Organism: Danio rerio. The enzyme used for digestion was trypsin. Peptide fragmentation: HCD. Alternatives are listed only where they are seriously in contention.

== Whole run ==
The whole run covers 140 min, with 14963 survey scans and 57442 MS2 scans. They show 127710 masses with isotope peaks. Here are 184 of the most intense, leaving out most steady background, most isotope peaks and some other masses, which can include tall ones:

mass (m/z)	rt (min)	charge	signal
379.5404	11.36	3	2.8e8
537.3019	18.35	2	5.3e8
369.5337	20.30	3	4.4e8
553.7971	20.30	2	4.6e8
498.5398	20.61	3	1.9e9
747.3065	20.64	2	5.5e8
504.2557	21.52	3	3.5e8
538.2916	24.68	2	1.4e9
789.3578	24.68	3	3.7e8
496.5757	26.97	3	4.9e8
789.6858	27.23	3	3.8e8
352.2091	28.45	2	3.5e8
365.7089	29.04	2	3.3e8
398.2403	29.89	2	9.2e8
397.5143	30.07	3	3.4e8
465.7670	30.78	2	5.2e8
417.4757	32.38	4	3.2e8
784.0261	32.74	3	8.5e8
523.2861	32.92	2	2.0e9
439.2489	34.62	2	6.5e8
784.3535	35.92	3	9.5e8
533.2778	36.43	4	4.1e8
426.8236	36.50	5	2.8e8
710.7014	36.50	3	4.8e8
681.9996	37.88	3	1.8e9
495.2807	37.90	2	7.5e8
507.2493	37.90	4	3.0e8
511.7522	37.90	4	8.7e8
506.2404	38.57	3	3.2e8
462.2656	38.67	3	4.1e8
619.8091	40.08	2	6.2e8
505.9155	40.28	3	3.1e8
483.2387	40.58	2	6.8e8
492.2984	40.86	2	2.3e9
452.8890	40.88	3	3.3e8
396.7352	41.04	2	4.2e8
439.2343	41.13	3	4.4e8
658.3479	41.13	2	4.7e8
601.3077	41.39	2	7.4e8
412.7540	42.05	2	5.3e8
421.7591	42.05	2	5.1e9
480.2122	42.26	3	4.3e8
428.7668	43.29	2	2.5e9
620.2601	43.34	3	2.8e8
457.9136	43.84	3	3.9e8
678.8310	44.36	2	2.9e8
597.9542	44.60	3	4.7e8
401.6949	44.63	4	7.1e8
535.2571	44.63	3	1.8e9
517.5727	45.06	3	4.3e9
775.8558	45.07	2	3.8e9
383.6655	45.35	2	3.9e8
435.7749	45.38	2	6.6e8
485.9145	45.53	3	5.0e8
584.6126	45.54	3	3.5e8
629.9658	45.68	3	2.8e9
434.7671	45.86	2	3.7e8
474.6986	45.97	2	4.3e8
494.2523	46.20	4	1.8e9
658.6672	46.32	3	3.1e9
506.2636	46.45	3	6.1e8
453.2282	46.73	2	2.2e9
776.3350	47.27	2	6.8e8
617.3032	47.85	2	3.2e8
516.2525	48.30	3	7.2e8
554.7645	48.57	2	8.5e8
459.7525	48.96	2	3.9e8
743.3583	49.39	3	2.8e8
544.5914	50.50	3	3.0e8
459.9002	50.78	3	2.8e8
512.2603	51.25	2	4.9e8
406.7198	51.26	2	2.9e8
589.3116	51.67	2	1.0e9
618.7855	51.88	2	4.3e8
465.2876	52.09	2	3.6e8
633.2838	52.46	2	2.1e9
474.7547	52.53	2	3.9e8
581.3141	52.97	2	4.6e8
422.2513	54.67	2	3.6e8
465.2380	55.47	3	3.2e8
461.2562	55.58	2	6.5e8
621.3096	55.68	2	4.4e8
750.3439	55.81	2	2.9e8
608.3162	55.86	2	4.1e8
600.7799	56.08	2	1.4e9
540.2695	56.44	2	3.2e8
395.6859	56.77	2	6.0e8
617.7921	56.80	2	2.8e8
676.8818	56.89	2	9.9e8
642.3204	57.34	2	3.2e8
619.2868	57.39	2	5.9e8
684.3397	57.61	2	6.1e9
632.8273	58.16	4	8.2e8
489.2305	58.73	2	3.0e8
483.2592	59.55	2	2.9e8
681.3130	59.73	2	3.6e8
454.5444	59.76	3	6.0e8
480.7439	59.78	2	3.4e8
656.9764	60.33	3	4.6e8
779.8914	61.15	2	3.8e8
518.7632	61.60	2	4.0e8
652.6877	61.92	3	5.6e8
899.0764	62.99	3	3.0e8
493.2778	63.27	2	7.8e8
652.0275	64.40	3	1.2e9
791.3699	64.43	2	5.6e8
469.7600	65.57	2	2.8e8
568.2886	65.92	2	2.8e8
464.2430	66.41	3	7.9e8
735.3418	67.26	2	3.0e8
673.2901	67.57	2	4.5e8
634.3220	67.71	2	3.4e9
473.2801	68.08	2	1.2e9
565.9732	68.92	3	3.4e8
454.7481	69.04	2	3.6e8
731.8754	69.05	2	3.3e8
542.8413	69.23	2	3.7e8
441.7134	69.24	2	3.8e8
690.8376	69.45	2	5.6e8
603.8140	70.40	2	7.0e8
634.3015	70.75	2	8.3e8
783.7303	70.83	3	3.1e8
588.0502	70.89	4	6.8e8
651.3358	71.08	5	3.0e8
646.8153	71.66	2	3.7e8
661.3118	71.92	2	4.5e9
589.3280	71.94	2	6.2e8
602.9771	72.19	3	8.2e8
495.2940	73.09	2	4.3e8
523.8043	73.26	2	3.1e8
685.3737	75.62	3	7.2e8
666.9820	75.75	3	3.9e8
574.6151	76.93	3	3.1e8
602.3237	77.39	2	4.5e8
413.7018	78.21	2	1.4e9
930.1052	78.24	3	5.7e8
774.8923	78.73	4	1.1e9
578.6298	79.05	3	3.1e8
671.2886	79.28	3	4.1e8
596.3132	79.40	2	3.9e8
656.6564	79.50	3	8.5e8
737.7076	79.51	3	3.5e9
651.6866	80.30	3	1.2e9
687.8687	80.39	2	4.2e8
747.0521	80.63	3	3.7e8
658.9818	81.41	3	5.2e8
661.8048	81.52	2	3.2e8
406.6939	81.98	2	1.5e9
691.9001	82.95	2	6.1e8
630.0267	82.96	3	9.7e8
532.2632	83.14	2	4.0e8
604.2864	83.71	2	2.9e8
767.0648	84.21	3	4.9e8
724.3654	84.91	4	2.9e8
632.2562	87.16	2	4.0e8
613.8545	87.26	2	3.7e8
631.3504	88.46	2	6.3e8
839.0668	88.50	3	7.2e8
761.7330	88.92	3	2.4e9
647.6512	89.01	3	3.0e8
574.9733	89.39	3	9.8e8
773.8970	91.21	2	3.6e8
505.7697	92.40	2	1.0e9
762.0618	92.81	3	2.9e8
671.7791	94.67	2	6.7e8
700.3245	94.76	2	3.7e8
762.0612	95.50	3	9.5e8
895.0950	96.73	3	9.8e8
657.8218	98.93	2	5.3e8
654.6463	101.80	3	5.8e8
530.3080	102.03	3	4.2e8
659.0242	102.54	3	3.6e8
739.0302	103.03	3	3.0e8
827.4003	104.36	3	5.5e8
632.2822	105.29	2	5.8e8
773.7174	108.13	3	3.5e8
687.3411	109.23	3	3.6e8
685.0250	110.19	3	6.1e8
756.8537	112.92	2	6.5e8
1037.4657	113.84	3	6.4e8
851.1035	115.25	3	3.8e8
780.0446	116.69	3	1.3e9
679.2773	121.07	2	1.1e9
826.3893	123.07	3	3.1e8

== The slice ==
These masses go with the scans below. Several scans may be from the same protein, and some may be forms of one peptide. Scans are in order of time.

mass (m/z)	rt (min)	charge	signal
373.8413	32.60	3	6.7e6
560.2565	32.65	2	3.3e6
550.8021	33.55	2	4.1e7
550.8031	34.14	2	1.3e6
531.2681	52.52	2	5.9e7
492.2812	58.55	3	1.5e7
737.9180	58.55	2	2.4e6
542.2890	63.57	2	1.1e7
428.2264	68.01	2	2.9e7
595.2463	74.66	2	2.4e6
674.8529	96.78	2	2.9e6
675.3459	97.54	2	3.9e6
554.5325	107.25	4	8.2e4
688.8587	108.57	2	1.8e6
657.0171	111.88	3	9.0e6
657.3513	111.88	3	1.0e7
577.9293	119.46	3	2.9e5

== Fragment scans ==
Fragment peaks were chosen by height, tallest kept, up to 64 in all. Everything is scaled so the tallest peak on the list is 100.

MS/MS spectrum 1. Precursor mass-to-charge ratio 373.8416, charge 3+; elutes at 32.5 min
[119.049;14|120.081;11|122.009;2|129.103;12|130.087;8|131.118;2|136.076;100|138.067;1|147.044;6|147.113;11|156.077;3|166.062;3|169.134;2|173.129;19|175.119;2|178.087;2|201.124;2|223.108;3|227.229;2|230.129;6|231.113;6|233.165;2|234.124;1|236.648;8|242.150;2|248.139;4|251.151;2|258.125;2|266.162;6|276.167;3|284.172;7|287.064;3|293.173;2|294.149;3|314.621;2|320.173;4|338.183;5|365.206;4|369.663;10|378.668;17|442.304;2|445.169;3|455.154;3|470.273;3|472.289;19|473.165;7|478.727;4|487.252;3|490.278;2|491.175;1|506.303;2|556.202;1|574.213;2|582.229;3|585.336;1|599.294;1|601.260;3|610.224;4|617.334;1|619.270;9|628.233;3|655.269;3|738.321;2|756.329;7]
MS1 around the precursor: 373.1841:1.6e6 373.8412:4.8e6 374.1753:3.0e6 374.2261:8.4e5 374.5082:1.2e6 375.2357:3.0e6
Interpreted peaks:
mz,ion
147.113,y1
284.172,y2
470.273,y4
619.270,y5
756.329,y6
378.668,y6++
478.727,y8++
129.103,y1-H2O
130.087,y1-NH3
266.162,y2-H2O
601.260,y5-H2O
738.321,y6-H2O
369.663,y6-H2O++
223.108,a2
173.129,SI-CO internal
201.124,SI internal
251.151,IH internal
287.064,HC[+45.9877] internal
320.173,SIH-H2O internal
338.183,SIH internal
473.165,HC[+45.9877]SV internal
136.076,imm(Y)
Assignment: YSIHC[+45.9877]SVHK
Certainty: 90%
Source protein: Tudor domain-containing 6 (tdrd6, F1R237)

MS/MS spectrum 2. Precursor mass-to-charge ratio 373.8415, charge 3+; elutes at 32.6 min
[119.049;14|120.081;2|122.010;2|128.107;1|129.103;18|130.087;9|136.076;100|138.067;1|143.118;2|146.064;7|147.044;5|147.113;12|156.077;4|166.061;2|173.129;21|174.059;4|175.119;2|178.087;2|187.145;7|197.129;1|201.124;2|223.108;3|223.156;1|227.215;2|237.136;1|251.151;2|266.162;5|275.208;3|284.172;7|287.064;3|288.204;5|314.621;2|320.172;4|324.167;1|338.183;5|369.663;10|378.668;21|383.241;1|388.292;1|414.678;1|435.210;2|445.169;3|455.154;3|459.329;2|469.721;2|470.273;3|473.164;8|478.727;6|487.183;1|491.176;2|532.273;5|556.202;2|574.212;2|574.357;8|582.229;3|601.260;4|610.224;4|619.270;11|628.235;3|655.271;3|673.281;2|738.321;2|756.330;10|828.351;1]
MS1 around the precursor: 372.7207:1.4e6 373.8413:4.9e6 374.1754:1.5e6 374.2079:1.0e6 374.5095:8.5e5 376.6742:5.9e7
Same precursor as scan 1 and at about the same time. Recurring here: scan 1's y1, y2, y4, y5, y6, y6++ and y8++.
Interpreted peaks:
mz,ion
147.113,y1
284.172,y2
383.241,y3
470.273,y4
619.270,y5
756.330,y6
378.668,y6++
435.210,y7++
478.727,y8++
129.103,y1-H2O
130.087,y1-NH3
266.162,y2-H2O
601.260,y5-H2O
738.321,y6-H2O
369.663,y6-H2O++
469.721,y8-H2O++
223.108,a2
173.129,SI-CO internal
201.124,SI internal
223.156,IH-CO internal
237.136,VH internal
251.151,IH internal
287.064,HC[+45.9877] internal
320.172,SIH-H2O internal
324.167,SVH internal
338.183,SIH internal
473.164,HC[+45.9877]SV internal
487.183,SIHC[+45.9877] internal
136.076,imm(Y)
Assignment: YSIHC[+45.9877]SVHK
Certainty: 90%
Source protein: Tudor domain-containing 6 (tdrd6, F1R237)

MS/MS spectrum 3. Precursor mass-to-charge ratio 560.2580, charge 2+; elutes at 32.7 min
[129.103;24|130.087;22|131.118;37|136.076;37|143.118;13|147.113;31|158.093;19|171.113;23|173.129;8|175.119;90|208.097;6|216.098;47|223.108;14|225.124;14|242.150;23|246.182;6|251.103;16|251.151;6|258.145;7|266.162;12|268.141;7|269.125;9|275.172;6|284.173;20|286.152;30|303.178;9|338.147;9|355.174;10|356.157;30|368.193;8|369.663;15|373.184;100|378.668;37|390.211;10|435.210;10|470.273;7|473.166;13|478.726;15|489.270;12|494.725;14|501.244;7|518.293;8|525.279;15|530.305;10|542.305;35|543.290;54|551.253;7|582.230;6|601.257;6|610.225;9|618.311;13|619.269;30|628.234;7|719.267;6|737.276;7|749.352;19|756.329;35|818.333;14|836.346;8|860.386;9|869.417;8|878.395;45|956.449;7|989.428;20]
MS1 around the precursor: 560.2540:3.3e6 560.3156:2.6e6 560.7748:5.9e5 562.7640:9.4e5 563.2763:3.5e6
The same neutral mass as scan 2, at another charge and at about the same time. Shared peaks include scan 2's y1, y2, y4, y5, y6, y6++, y7++ and y8++.
Interpreted peaks:
mz,ion
147.113,y1
284.173,y2
470.273,y4
619.269,y5
756.329,y6
378.668,y6++
869.417,y7
435.210,y7++
956.449,y8
478.726,y8++
251.103,b2
501.244,b4
737.276,b6
836.346,b7
129.103,y1-H2O
130.087,y1-NH3
266.162,y2-H2O
601.257,y5-H2O
369.663,y6-H2O++
719.267,b6-H2O
818.333,b7-H2O
223.108,a2
551.253,precursor-H2O++
473.166,HC[+45.9877]SV internal
136.076,imm(Y)
Assignment: YSIHC[+45.9877]SVHK
Certainty: 90%
Source protein: Tudor domain-containing 6 (tdrd6, F1R237)

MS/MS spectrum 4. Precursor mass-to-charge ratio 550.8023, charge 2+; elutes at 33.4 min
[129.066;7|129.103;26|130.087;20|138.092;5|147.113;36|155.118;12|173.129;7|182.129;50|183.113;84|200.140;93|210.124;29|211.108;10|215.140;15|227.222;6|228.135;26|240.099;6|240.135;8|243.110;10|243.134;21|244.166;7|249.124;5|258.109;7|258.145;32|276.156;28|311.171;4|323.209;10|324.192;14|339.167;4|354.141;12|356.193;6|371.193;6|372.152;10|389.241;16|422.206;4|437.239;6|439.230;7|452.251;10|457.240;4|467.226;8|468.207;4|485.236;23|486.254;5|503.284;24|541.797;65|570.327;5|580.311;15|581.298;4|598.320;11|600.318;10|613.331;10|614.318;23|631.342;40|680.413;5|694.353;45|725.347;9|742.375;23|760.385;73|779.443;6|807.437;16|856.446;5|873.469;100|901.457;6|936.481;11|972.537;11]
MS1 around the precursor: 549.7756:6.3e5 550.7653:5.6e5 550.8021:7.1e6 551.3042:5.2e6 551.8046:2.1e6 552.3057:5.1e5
Interpreted peaks:
mz,ion
147.113,y1
276.156,y2
389.241,y3
503.284,y4
631.342,y5
760.385,y6
873.469,y7
437.239,y7++
972.537,y8
228.135,b2
598.320,b5
129.103,y1-H2O
130.087,y1-NH3
258.145,y2-H2O
486.254,y4-NH3
613.331,y5-H2O
614.318,y5-NH3
742.375,y6-H2O
856.446,y7-NH3
210.124,b2-H2O
211.108,b2-NH3
323.209,b3-H2O
324.192,b3-NH3
452.251,b4-H2O
580.311,b5-H2O
581.298,b5-NH3
694.353,b6-H2O
807.437,b7-H2O
936.481,b8-H2O
200.140,a2
570.327,a5
541.797,precursor-H2O++
215.140,LE-CO internal
240.099,EQ-H2O internal
243.110,QN internal
243.134,LE internal
258.109,EQ internal
354.141,EQN-H2O internal
356.193,QNI internal
371.193,LEQ internal
372.152,EQN internal
485.236,LEQN internal
Assignment: QVLEQNIEK
Certainty: 99%
Source protein: Tudor domain-containing 6 (tdrd6, F1R237)

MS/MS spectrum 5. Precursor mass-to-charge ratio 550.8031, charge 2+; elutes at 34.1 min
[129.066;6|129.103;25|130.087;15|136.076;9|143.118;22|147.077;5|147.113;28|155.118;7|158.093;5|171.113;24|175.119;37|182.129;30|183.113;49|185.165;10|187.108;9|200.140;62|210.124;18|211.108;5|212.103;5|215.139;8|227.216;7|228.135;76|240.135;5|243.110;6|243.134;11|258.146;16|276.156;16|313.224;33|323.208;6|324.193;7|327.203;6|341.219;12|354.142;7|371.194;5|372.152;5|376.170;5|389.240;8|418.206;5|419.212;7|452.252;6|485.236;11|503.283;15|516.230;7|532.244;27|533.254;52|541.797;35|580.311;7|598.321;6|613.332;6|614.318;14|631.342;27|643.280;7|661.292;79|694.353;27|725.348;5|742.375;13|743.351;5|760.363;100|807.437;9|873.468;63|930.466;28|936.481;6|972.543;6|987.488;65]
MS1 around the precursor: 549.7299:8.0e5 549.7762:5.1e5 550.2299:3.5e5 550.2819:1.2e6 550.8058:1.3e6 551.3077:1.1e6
Same precursor as scan 4. The peaks in common include that scan's b5, y1, y2, y3, y4, y5, y7 and y8.
Interpreted peaks:
mz,ion
147.113,y1
276.156,y2
389.240,y3
503.283,y4
631.342,y5
873.468,y7
972.543,y8
228.135,b2
341.219,b3
598.321,b5
129.103,y1-H2O
130.087,y1-NH3
258.146,y2-H2O
613.332,y5-H2O
614.318,y5-NH3
742.375,y6-H2O
210.124,b2-H2O
211.108,b2-NH3
323.208,b3-H2O
324.193,b3-NH3
452.252,b4-H2O
580.311,b5-H2O
694.353,b6-H2O
807.437,b7-H2O
936.481,b8-H2O
200.140,a2
313.224,a3
541.797,precursor-H2O++
215.139,LE-CO internal
243.110,QN internal
243.134,LE internal
354.142,EQN-H2O internal
371.194,LEQ internal
372.152,EQN internal
485.236,LEQN internal
Assignment: QVLEQNIEK
Certainty: 99%
Source protein: Tudor domain-containing 6 (tdrd6, F1R237)
Apparently also in the isolation window: LGGLVENNER (2+, m/z 550.79): b2 171.113, y1 175.119, y3 418.206, y5 661.292, y6 760.363, y8 930.466, y9 987.488

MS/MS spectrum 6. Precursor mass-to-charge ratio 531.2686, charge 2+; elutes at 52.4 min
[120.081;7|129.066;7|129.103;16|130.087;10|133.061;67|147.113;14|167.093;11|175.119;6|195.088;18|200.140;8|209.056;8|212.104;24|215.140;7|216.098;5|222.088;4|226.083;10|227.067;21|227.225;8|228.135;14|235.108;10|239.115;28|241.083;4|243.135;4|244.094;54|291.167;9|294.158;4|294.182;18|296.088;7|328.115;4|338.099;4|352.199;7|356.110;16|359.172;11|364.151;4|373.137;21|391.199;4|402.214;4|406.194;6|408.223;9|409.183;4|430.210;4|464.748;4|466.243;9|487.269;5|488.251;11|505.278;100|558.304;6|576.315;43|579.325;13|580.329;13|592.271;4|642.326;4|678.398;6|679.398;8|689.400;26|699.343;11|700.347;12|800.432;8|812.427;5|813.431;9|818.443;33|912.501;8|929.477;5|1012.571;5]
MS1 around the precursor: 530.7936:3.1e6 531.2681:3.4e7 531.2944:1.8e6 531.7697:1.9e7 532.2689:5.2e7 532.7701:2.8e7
Interpreted peaks:
mz,ion
147.113,y1
294.182,y2
408.223,y3
505.278,y4
576.315,y5
689.400,y6
818.443,y7
244.094,b2
373.137,b3
129.103,y1-H2O
130.087,y1-NH3
391.199,y3-NH3
487.269,y4-H2O
488.251,y4-NH3
800.432,y7-H2O
929.477,y8-NH3
464.748,y8-H2O++
226.083,b2-H2O
227.067,b2-NH3
356.110,b3-NH3
216.098,a2
212.104,PN internal
215.140,EL-CO internal
243.135,EL internal
359.172,PNF internal
430.210,APNF internal
120.081,imm(F)
Assignment: DQELAPNFK
Certainty: 99%
Source protein: Tudor domain-containing 6 (tdrd6, F1R237)

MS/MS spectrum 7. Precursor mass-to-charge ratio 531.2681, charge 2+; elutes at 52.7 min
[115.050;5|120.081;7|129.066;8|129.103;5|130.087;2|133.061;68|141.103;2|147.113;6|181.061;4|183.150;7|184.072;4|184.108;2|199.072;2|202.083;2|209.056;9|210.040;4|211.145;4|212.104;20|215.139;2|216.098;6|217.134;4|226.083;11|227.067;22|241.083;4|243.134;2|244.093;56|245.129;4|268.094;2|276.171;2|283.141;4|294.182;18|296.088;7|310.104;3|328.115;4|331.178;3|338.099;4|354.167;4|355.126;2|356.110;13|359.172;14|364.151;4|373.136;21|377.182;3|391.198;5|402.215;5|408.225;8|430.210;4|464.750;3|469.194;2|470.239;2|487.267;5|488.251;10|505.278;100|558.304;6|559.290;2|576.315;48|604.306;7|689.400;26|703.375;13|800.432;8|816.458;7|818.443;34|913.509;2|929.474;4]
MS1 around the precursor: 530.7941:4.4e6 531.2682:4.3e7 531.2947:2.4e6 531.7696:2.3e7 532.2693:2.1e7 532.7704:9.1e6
The same precursor as scan 6 and at about the same time. Recurring here: scan 6's b3, y1, y2, y3, y4, y5, y6 and y7.
Interpreted peaks:
mz,ion
147.113,y1
294.182,y2
408.225,y3
505.278,y4
576.315,y5
689.400,y6
818.443,y7
244.093,b2
373.136,b3
129.103,y1-H2O
130.087,y1-NH3
276.171,y2-H2O
391.198,y3-NH3
487.267,y4-H2O
488.251,y4-NH3
559.290,y5-NH3
800.432,y7-H2O
929.474,y8-NH3
464.750,y8-H2O++
226.083,b2-H2O
227.067,b2-NH3
355.126,b3-H2O
356.110,b3-NH3
469.194,b4-NH3
216.098,a2
184.108,PN-CO internal
212.104,PN internal
215.139,EL-CO internal
243.134,EL internal
283.141,APN internal
359.172,PNF internal
430.210,APNF internal
120.081,imm(F)
Assignment: DQELAPNFK
Certainty: 99%
Source protein: Tudor domain-containing 6 (tdrd6, F1R237)

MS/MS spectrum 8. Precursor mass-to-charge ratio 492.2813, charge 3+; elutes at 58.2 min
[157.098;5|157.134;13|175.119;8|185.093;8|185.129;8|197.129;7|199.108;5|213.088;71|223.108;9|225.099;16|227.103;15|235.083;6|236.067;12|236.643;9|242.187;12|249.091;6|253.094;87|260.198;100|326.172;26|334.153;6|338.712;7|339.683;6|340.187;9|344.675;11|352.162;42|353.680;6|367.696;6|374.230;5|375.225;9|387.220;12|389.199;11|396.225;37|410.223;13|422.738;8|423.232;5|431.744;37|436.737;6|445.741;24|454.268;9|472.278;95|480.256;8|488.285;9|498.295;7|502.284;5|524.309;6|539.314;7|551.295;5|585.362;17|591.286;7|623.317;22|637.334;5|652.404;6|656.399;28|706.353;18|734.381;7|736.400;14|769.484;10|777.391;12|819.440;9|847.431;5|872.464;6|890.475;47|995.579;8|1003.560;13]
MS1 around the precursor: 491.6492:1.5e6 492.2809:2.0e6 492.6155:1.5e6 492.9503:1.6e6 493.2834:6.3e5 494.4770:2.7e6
Interpreted peaks:
mz,ion
260.198,y2
375.225,y3
472.278,y4
236.643,y4++
585.362,y5
656.399,y6
769.484,y7
995.579,y9
498.295,y9++
253.094,b2
352.162,b3
480.256,b4
706.353,b6
353.680,b6++
819.440,b7
410.223,b7++
890.475,b8
445.741,b8++
1003.560,b9
502.284,b9++
242.187,y2-H2O
454.268,y4-H2O
235.083,b2-H2O
334.153,b3-H2O
344.675,b6-H2O++
872.464,b8-H2O
436.737,b8-H2O++
225.099,a2
157.134,IA-CO internal
185.093,PD-CO internal
185.129,IA internal
199.108,PE-CO internal
213.088,PD internal
227.103,PE internal
326.172,IPD internal
340.187,PEI internal
524.309,PEIAI internal
Assignment: DHVKPEIAIPDLK
Certainty: 99%
Source protein: Tudor domain-containing 6 (tdrd6, F1R237)

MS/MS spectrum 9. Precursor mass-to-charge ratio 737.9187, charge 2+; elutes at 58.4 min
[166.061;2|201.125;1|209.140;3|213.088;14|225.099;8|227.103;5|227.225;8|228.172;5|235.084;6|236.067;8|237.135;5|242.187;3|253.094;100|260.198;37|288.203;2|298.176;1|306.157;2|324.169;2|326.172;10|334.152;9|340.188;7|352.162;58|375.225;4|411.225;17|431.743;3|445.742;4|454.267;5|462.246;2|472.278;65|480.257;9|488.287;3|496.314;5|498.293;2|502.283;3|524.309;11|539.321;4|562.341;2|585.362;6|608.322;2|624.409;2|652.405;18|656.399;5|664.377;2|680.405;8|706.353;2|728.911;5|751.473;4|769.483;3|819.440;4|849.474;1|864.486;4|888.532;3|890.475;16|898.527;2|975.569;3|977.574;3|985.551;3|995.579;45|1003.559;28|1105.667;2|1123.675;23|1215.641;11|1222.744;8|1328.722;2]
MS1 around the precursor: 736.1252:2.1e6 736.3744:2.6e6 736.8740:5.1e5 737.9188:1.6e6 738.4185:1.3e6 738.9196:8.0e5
The same neutral mass as scan 8, at another charge and at about the same time. Shared peaks include scan 8's y2, y3, y4, y5, y6, y7, y9 and y9++.
Interpreted peaks:
mz,ion
260.198,y2
375.225,y3
472.278,y4
585.362,y5
656.399,y6
769.483,y7
898.527,y8
995.579,y9
498.293,y9++
1123.675,y10
562.341,y10++
1222.744,y11
680.405,y12++
253.094,b2
352.162,b3
480.257,b4
706.353,b6
819.440,b7
890.475,b8
445.742,b8++
1003.559,b9
502.283,b9++
1215.641,b11
608.322,b11++
1328.722,b12
242.187,y2-H2O
454.267,y4-H2O
751.473,y7-H2O
977.574,y9-H2O
1105.667,y10-H2O
235.084,b2-H2O
334.152,b3-H2O
462.246,b4-H2O
985.551,b9-H2O
225.099,a2
324.169,a3
975.569,a9
728.911,precursor-H2O++
209.140,HV-CO internal
213.088,PD internal
227.103,PE internal
228.172,VK internal
237.135,HV internal
326.172,IPD internal
340.188,PEI internal
411.225,PEIA internal
524.309,PEIAI internal
Assignment: DHVKPEIAIPDLK
Certainty: 99%
Source protein: Tudor domain-containing 6 (tdrd6, F1R237)

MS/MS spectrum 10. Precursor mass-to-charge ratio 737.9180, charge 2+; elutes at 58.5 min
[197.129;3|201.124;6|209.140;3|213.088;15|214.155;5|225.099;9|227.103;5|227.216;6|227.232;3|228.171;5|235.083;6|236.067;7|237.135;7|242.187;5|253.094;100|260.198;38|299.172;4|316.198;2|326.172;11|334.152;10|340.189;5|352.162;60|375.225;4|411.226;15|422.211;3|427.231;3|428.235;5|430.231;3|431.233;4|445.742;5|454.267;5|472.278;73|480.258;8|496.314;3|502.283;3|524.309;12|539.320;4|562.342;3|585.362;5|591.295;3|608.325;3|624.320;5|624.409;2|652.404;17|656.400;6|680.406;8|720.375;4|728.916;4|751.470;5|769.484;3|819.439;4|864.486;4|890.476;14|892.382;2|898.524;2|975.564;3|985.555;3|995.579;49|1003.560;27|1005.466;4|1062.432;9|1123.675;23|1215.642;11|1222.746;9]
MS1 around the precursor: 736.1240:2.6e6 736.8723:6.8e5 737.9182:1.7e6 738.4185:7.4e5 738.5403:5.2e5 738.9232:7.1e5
Same neutral mass as scan 8, at another charge and at about the same time. Shared peaks include scan 8's b9++, y2, y3, y4, y5, y6, y7 and y9.
Interpreted peaks:
mz,ion
260.198,y2
375.225,y3
472.278,y4
585.362,y5
656.400,y6
769.484,y7
898.524,y8
995.579,y9
1123.675,y10
562.342,y10++
1222.746,y11
680.406,y12++
253.094,b2
352.162,b3
480.258,b4
819.439,b7
890.476,b8
445.742,b8++
1003.560,b9
502.283,b9++
1215.642,b11
608.325,b11++
242.187,y2-H2O
454.267,y4-H2O
751.470,y7-H2O
235.083,b2-H2O
334.152,b3-H2O
985.555,b9-H2O
225.099,a2
975.564,a9
728.916,precursor-H2O++
209.140,HV-CO internal
213.088,PD internal
227.103,PE internal
228.171,VK internal
237.135,HV internal
326.172,IPD internal
340.189,PEI internal
411.226,PEIA internal
524.309,PEIAI internal
Assignment: DHVKPEIAIPDLK
Certainty: 99%
Source protein: Tudor domain-containing 6 (tdrd6, F1R237)

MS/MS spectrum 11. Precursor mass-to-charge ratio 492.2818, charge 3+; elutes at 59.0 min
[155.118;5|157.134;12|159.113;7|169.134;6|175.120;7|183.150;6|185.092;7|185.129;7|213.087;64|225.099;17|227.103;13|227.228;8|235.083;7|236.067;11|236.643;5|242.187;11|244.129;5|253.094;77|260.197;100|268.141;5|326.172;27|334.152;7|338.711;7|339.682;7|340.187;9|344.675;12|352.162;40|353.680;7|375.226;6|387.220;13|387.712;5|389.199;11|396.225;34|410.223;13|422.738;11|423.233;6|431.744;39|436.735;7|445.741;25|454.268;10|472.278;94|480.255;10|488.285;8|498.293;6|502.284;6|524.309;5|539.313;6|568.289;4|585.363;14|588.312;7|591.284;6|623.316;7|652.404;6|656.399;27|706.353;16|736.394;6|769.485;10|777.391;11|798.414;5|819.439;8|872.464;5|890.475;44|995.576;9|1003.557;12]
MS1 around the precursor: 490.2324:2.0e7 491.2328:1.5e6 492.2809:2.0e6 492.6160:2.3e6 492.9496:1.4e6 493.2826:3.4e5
Same neutral mass as scan 9, at another charge. Shared peaks include scan 9's y2, y3, y4, y5, y6, y7, y9 and y9++.
Interpreted peaks:
mz,ion
260.197,y2
375.226,y3
472.278,y4
236.643,y4++
585.363,y5
656.399,y6
769.485,y7
995.576,y9
498.293,y9++
253.094,b2
352.162,b3
480.255,b4
706.353,b6
353.680,b6++
819.439,b7
410.223,b7++
890.475,b8
445.741,b8++
1003.557,b9
502.284,b9++
242.187,y2-H2O
454.268,y4-H2O
235.083,b2-H2O
334.152,b3-H2O
344.675,b6-H2O++
872.464,b8-H2O
436.735,b8-H2O++
225.099,a2
157.134,IA-CO internal
185.092,PD-CO internal
185.129,IA internal
213.087,PD internal
227.103,PE internal
326.172,IPD internal
340.187,PEI internal
524.309,PEIAI internal
Assignment: DHVKPEIAIPDLK
Certainty: 99%
Source protein: Tudor domain-containing 6 (tdrd6, F1R237)

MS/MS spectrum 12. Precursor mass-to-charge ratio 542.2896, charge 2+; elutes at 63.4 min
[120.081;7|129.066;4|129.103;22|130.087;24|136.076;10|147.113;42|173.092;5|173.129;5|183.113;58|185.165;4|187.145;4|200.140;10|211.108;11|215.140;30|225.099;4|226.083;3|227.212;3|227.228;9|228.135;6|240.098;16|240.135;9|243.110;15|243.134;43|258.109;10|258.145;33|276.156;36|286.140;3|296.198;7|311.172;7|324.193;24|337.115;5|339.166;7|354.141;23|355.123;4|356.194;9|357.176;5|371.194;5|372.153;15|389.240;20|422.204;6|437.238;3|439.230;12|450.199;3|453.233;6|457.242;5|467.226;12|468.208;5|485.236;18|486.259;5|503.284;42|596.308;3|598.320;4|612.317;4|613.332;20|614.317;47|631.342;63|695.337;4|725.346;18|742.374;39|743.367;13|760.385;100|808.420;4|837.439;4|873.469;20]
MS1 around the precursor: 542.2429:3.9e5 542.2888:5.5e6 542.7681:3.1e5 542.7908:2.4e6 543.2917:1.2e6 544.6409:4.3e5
Relative to scan 4, this peptide measures about 17.03 Da lighter. Recurring here: that scan's y1, y2, y3, y4, y5, y6, y7 and y7++. Shifted by that mass: scan 4's b2 to 211.108.
Interpreted peaks:
mz,ion
147.113,y1
276.156,y2
389.240,y3
503.284,y4
631.342,y5
760.385,y6
873.469,y7
437.238,y7++
211.108,b2
324.193,b3
453.233,b4
695.337,b6
808.420,b7
129.103,y1-H2O
130.087,y1-NH3
258.145,y2-H2O
486.259,y4-NH3
613.332,y5-H2O
614.317,y5-NH3
742.374,y6-H2O
183.113,a2
296.198,a3
200.140,NI-CO internal
215.140,LE-CO internal
228.135,NI internal
240.098,EQ-H2O internal
243.110,QN internal
243.134,LE internal
258.109,EQ internal
339.166,NIE-H2O internal
354.141,EQN-H2O internal
356.194,QNI internal
357.176,NIE internal
371.194,LEQ internal
372.153,EQN internal
485.236,LEQN internal
Assignment: (pyro)-QVLEQNIEK
Certainty: 99%
Source protein: Tudor domain-containing 6 (tdrd6, F1R237)

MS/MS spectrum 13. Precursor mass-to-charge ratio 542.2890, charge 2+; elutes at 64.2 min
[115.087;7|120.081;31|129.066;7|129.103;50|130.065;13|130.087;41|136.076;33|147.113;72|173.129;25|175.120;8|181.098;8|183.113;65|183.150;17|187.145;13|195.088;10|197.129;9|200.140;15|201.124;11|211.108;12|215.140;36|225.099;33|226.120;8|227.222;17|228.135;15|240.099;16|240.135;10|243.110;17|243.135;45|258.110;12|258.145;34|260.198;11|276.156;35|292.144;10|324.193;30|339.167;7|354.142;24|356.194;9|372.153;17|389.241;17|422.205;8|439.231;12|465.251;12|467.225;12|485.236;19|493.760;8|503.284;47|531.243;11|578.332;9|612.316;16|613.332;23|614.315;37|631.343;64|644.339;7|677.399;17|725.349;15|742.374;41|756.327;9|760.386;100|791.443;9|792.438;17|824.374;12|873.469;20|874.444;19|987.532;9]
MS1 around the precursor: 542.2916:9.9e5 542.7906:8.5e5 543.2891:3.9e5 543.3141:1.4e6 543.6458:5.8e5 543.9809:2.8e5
Same precursor as scan 12. Recurring here: that scan's b3, y1, y2, y3, y4, y5, y6 and y7.
Interpreted peaks:
mz,ion
147.113,y1
276.156,y2
389.241,y3
503.284,y4
631.343,y5
760.386,y6
873.469,y7
211.108,b2
324.193,b3
129.103,y1-H2O
130.087,y1-NH3
258.145,y2-H2O
613.332,y5-H2O
614.315,y5-NH3
742.374,y6-H2O
183.113,a2
200.140,NI-CO internal
215.140,LE-CO internal
228.135,NI internal
240.099,EQ-H2O internal
243.110,QN internal
243.135,LE internal
258.110,EQ internal
354.142,EQN-H2O internal
356.194,QNI internal
372.153,EQN internal
485.236,LEQN internal
Assignment: (pyro)-QVLEQNIEK
Certainty: 99%
Source protein: Tudor domain-containing 6 (tdrd6, F1R237)

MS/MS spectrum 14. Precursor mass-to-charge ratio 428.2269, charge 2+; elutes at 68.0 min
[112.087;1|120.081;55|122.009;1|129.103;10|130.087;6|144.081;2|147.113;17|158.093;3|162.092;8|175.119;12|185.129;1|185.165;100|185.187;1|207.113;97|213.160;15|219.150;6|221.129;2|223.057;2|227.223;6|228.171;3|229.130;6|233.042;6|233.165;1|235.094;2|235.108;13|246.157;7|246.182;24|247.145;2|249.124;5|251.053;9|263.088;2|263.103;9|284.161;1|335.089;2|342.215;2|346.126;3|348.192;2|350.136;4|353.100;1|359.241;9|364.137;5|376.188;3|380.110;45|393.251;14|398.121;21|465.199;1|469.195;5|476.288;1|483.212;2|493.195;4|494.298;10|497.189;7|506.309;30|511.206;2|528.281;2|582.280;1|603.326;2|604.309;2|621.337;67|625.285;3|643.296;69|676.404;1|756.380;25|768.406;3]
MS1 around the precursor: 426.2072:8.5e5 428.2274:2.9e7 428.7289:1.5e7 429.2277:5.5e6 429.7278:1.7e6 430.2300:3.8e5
Interpreted peaks:
mz,ion
147.113,y1
246.182,y2
393.251,y3
494.298,y4
643.296,y5
756.380,y6
213.160,b2
129.103,y1-H2O
130.087,y1-NH3
228.171,y2-H2O
476.288,y4-H2O
625.285,y5-H2O
185.165,a2
219.150,FV-CO internal
221.129,TF-CO internal
223.057,C[+45.9877]T-CO internal
233.042,C[+45.9877]T-H2O internal
235.094,IC[+45.9877]-CO internal
247.145,FV internal
249.124,TF internal
251.053,C[+45.9877]T internal
263.088,IC[+45.9877] internal
346.126,IC[+45.9877]T-H2O internal
348.192,TFV internal
364.137,IC[+45.9877]T internal
380.110,C[+45.9877]TF-H2O internal
398.121,C[+45.9877]TF internal
497.189,C[+45.9877]TFV internal
511.206,IC[+45.9877]TF internal
120.081,imm(F)
Assignment: VIC[+45.9877]TFVK
Certainty: 90%
Source protein: Tudor domain-containing 6 (tdrd6, F1R237)
Apparently also in the isolation window: SFDFIAR (2+, m/z 428.22): y1 175.119, b2 235.108, y2 246.157, b3 350.136, y3 359.241, y4 506.309, y5 621.337, y6 768.406

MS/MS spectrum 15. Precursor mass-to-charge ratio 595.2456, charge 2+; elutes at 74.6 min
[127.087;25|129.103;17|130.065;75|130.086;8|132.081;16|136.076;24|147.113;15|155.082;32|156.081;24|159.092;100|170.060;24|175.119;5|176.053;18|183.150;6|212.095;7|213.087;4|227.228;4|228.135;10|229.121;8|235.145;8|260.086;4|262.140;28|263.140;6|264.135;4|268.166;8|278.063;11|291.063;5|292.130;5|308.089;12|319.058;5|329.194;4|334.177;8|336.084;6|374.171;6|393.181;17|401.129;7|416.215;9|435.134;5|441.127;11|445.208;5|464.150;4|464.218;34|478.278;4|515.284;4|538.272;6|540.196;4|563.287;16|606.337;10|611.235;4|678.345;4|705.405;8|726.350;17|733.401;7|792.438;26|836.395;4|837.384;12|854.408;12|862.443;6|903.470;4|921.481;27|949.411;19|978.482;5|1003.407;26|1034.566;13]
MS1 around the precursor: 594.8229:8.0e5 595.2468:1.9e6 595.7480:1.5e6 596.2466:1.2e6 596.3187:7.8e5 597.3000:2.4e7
Interpreted peaks:
mz,ion
147.113,y1
262.140,y2
393.181,y3
464.218,y4
563.287,y5
726.350,y6
854.408,y7
1003.407,y8
336.084,b2
129.103,y1-H2O
130.086,y1-NH3
836.395,y7-H2O
837.384,y7-NH3
308.089,a2
334.177,YVA internal
441.127,C[+45.9877]QY internal
540.196,C[+45.9877]QYV internal
136.076,imm(Y)
159.092,imm(W)
Assignment: WC[+45.9877]QYVAMDK
Certainty: 90%
Source protein: Tudor domain-containing 6 (tdrd6, F1R237)

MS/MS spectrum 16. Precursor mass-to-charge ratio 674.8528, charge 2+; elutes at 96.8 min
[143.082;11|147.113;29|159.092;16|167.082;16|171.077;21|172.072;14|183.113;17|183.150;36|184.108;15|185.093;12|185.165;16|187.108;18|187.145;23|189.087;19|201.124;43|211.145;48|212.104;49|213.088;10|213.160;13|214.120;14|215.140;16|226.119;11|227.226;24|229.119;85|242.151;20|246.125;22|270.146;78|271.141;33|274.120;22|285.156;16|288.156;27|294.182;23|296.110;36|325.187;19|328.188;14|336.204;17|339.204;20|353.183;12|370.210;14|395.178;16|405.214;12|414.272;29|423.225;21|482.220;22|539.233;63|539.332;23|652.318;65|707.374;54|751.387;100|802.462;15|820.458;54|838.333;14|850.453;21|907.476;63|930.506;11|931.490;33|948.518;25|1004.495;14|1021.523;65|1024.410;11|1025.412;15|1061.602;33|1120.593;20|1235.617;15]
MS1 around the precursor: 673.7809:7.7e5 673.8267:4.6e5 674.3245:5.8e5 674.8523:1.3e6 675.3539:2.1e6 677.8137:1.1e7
Interpreted peaks:
mz,ion
147.113,y1
296.110,y2
395.178,y3
539.233,y5
652.318,y6
751.387,y7
850.453,y8
907.476,y9
1021.523,y10
1120.593,y11
1235.617,y12
229.119,b2
328.188,b3
1004.495,y10-NH3
201.124,a2
271.141,VNG internal
370.210,VNGV internal
Assignment: LDVNGVVLGSVC[+45.9877]K
Certainty: 90%
Source protein: Tudor domain-containing 6 (tdrd6, F1R237)

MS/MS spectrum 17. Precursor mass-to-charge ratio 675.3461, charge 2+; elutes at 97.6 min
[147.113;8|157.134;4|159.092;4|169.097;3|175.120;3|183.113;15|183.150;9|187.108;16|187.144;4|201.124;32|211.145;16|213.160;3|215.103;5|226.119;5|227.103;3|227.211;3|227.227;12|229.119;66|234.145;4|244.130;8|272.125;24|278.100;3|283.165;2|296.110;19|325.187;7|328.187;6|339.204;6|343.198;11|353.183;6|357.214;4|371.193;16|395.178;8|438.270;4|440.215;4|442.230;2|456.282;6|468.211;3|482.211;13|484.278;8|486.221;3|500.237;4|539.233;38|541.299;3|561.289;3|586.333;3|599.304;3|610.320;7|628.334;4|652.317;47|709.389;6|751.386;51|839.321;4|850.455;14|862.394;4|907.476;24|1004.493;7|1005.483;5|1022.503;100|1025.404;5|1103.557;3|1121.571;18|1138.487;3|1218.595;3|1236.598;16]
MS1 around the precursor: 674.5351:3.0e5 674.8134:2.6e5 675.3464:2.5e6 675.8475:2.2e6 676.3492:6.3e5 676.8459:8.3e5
Relative to scan 16, the neutral mass is about 0.99 Da heavier. Recurring here: that scan's y1, y2, y3, y5, y6, y7, y8 and y9. Moved by the same mass: that scan's y10 to 1022.503, y11 to 1121.571, y12 to 1236.598.
Interpreted peaks:
mz,ion
147.113,y1
296.110,y2
395.178,y3
482.211,y4
539.233,y5
652.317,y6
751.386,y7
850.455,y8
907.476,y9
1022.503,y10
1121.571,y11
561.289,y11++
1236.598,y12
229.119,b2
328.187,b3
500.237,b5
599.304,b6
278.100,y2-H2O
1004.493,y10-H2O
1005.483,y10-NH3
1103.557,y11-H2O
1218.595,y12-H2O
201.124,a2
169.097,SV-H2O internal
187.108,SV internal
213.160,VL internal
215.103,DV internal
226.119,GSV-H2O internal
244.130,GSV internal
272.125,VN[+0.9840]G internal
357.214,VLGS internal
371.193,VN[+0.9840]GV internal
Assignment: LDVN[+0.9840]GVVLGSVC[+45.9877]K
Certainty: 90%
Source protein: Tudor domain-containing 6 (tdrd6, F1R237)

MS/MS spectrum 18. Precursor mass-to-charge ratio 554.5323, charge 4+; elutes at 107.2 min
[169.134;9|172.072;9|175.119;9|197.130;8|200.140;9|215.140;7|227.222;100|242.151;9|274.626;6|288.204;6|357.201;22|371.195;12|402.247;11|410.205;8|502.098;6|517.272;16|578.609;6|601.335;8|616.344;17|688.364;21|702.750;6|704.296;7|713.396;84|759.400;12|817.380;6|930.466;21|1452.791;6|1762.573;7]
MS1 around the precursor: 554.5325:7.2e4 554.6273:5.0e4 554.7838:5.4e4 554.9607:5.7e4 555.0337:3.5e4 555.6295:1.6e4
Interpreted peaks:
mz,ion
175.119,y1
288.204,y2
601.335,y5
688.364,y6
759.400,y7
242.151,b2
371.195,b3
817.380,b7
930.466,b8
Assignment: LQEISDMLQNIGNASET(-h2o)TLR
Certainty: 15%
Next best: LQEISDMLQNIGNASETT(-h2o)LR (15%); LQEISDMLQNIGNASE(-h2o)TTLR (5%); something else (65%)
Too few site-determining ions to place the modification firmly.
Source protein: Tudor domain-containing 6 (tdrd6, F1R237), if the peptide is right

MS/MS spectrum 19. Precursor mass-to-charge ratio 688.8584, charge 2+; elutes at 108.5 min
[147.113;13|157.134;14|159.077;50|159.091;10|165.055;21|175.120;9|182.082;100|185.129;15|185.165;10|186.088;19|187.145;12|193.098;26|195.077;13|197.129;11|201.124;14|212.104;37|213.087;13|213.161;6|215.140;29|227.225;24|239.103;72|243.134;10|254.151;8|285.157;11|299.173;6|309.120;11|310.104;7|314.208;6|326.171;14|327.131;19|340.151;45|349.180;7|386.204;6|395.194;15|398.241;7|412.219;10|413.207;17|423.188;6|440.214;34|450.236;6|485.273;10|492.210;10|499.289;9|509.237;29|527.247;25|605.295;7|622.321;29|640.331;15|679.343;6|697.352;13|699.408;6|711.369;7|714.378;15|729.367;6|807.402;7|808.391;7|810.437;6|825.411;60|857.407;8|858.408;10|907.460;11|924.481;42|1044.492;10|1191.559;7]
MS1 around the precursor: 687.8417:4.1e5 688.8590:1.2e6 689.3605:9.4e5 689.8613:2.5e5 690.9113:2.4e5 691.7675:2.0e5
Interpreted peaks:
mz,ion
182.082,y1
239.103,y2
340.151,y3
212.104,b2
327.131,b3
440.214,b4
527.247,b5
640.331,b6
697.352,b7
825.411,b8
924.481,b9
195.077,b2-NH3
309.120,b3-H2O
310.104,b3-NH3
423.188,b4-NH3
509.237,b5-H2O
622.321,b6-H2O
679.343,b7-H2O
807.402,b8-H2O
808.391,b8-NH3
907.460,b9-NH3
412.219,a4
159.077,TG internal
185.165,VI-CO internal
186.088,GQ internal
187.145,IT-CO internal
197.129,IT-H2O internal
201.124,IS internal
213.087,PD internal
213.161,VI internal
215.140,IT internal
285.157,GQV internal
299.173,IGQ internal
314.208,ISI internal
326.171,PDI internal
386.204,SIGQ internal
398.241,IGQV internal
413.207,PDIS internal
Assignment: NPDISIGQVITGY
Certainty: 99%
Source protein: Tudor domain-containing 6 (tdrd6, F1R237)

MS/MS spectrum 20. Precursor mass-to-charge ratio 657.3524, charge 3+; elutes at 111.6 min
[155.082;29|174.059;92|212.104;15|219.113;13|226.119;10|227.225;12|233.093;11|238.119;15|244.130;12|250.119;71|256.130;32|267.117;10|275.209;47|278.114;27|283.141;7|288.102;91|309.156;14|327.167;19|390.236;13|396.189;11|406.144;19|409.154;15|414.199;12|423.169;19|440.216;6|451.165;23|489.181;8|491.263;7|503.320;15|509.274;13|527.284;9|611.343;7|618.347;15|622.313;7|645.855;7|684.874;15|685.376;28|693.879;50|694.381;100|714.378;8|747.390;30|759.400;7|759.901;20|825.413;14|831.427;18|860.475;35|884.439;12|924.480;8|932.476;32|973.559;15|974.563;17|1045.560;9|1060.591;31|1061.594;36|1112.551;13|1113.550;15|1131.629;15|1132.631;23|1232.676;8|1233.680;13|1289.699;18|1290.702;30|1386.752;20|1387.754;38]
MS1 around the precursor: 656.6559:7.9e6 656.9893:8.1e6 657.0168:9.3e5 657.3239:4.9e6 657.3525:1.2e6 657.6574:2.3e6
Interpreted peaks:
mz,ion
611.343,y5
831.427,y7
932.476,y8
1045.560,y9
212.104,b2
440.216,b4
825.413,b8
924.480,b9
Assignment: NPDISIGQVITGYTSYIK at M+1
Certainty: 90%
Source protein: Tudor domain-containing 6 (tdrd6, F1R237)

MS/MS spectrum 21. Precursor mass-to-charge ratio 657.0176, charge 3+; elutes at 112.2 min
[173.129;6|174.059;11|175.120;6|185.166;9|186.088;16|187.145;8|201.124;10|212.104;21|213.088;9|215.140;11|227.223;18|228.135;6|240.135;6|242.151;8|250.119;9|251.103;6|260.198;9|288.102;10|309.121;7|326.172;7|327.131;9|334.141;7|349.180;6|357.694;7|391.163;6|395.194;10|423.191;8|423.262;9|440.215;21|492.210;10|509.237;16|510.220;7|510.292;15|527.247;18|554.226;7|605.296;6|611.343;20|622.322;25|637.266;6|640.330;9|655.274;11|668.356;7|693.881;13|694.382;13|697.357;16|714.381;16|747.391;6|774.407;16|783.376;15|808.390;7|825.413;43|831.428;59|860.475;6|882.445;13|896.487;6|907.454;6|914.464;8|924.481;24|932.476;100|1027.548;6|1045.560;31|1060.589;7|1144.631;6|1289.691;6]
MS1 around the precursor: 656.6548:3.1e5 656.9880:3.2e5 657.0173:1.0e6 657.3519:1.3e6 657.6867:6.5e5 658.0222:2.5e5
Against scan 19, the neutral mass is about 592.33 Da heavier. The peaks in common include that scan's b2, b3, b4, b5, b6, b7, b8 and b9. Shifted by that mass: scan 19's y1 to 774.407 (y6 here), y2 to 831.428 (y7 here), y3 to 932.476 (y8 here).
Interpreted peaks:
mz,ion
260.198,y2
423.262,y3
510.292,y4
611.343,y5
774.407,y6
831.428,y7
932.476,y8
1045.560,y9
1144.631,y10
212.104,b2
327.131,b3
440.215,b4
527.247,b5
640.330,b6
697.357,b7
825.413,b8
924.481,b9
914.464,y8-H2O
1027.548,y9-H2O
309.121,b3-H2O
423.191,b4-NH3
509.237,b5-H2O
510.220,b5-NH3
622.322,b6-H2O
808.390,b8-NH3
907.454,b9-NH3
896.487,a9
173.129,IS-CO internal
186.088,GQ internal
187.145,IT-CO internal
201.124,IS internal
213.088,PD internal
215.140,IT internal
228.135,QV internal
251.103,SY internal
326.172,PDI internal
Assignment: NPDISIGQVITGYTSYIK
Certainty: 99%
Source protein: Tudor domain-containing 6 (tdrd6, F1R237)

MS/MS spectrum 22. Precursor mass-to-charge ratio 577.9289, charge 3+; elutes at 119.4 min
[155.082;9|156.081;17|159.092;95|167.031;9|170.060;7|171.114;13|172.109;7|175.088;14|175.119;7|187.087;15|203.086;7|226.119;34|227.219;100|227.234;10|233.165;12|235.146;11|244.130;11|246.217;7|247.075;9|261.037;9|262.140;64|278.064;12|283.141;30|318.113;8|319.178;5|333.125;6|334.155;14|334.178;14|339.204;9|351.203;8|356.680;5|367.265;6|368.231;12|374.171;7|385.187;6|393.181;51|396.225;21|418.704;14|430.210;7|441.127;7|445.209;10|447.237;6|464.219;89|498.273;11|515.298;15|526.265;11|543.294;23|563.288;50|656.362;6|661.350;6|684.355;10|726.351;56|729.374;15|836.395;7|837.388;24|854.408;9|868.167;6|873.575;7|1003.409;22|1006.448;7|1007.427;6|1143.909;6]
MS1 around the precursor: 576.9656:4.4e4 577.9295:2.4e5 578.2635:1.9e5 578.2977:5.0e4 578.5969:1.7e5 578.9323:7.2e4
Against scan 15, the neutral mass is about 542.29 Da heavier. Recurring here: that scan's y2, y3, y4, y5, y6, y7 and y8.
Interpreted peaks:
mz,ion
262.140,y2
393.181,y3
464.219,y4
563.288,y5
726.351,y6
854.408,y7
1003.409,y8
155.082,b2
283.141,b3
396.225,b4
543.294,b5
729.374,b6
244.130,y2-H2O
836.395,y7-H2O
837.388,y7-NH3
418.704,y7-H2O++
526.265,b5-NH3
368.231,a4
515.298,a5
171.114,VA internal
203.086,AM internal
226.119,PQ internal
247.075,MD internal
278.064,C[+45.9877]Q internal
318.113,AMD internal
334.155,FW internal
334.178,YVA internal
339.204,PQL internal
441.127,C[+45.9877]QY internal
447.237,LFW internal
159.092,imm(W)
Assignment: GPQLFWC[+45.9877]QYVAMDK
Certainty: 90%
Source protein: Tudor domain-containing 6 (tdrd6, F1R237)

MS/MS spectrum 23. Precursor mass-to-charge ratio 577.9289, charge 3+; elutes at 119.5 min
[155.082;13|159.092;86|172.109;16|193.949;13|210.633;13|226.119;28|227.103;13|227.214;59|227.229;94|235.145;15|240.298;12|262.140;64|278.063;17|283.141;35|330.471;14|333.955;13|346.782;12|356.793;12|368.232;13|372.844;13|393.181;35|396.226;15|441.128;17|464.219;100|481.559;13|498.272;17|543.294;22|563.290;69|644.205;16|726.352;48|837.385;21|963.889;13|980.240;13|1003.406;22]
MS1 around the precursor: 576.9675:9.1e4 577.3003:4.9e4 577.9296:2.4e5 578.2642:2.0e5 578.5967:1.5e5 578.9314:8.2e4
The same precursor as scan 22 and at about the same time. The peaks in common include that scan's b4, b5, y2, y3, y4, y5, y6 and y8.
Interpreted peaks:
mz,ion
262.140,y2
393.181,y3
464.219,y4
563.290,y5
726.352,y6
1003.406,y8
155.082,b2
283.141,b3
396.226,b4
543.294,b5
837.385,y7-NH3
368.232,a4
226.119,PQ internal
278.063,C[+45.9877]Q internal
441.128,C[+45.9877]QY internal
159.092,imm(W)
Assignment: GPQLFWC[+45.9877]QYVAMDK
Certainty: 90%
Source protein: Tudor domain-containing 6 (tdrd6, F1R237)

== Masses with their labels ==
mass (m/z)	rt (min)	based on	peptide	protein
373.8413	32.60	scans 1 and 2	YSIHC[+45.9877]SVHK	tdrd6
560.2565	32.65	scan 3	YSIHC[+45.9877]SVHK	tdrd6
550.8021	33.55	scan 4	QVLEQNIEK	tdrd6
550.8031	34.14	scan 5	QVLEQNIEK	tdrd6
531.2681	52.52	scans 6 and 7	DQELAPNFK	tdrd6
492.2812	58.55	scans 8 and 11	DHVKPEIAIPDLK	tdrd6
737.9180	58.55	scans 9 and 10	DHVKPEIAIPDLK	tdrd6
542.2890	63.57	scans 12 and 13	(pyro)-QVLEQNIEK	tdrd6
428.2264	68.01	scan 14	VIC[+45.9877]TFVK	tdrd6
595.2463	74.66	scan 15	WC[+45.9877]QYVAMDK	tdrd6
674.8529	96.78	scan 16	LDVNGVVLGSVC[+45.9877]K	tdrd6
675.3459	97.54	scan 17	LDVN[+0.9840]GVVLGSVC[+45.9877]K	tdrd6
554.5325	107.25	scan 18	LQEISDMLQNIGNASET(-h2o)TLR (only a guess)	tdrd6, if the peptide is right
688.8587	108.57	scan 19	NPDISIGQVITGY	tdrd6
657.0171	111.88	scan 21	NPDISIGQVITGYTSYIK	tdrd6
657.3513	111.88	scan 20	NPDISIGQVITGYTSYIK at M+1	tdrd6
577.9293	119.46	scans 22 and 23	GPQLFWC[+45.9877]QYVAMDK	tdrd6

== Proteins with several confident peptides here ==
- Scans 1, 2, 3, 4, 5, 6, 7, 8, 9, 10, 11, 12, 13, 14, 15, 16, 17, 19, 20, 21, 22 and 23: 10 peptides of Tudor domain-containing 6 (tdrd6, F1R237). These scans cover residues 1343-1351, 1358-1382, 1392-1417 and 1431-1462 of its 2117 residues. Scan 18 may belong here too.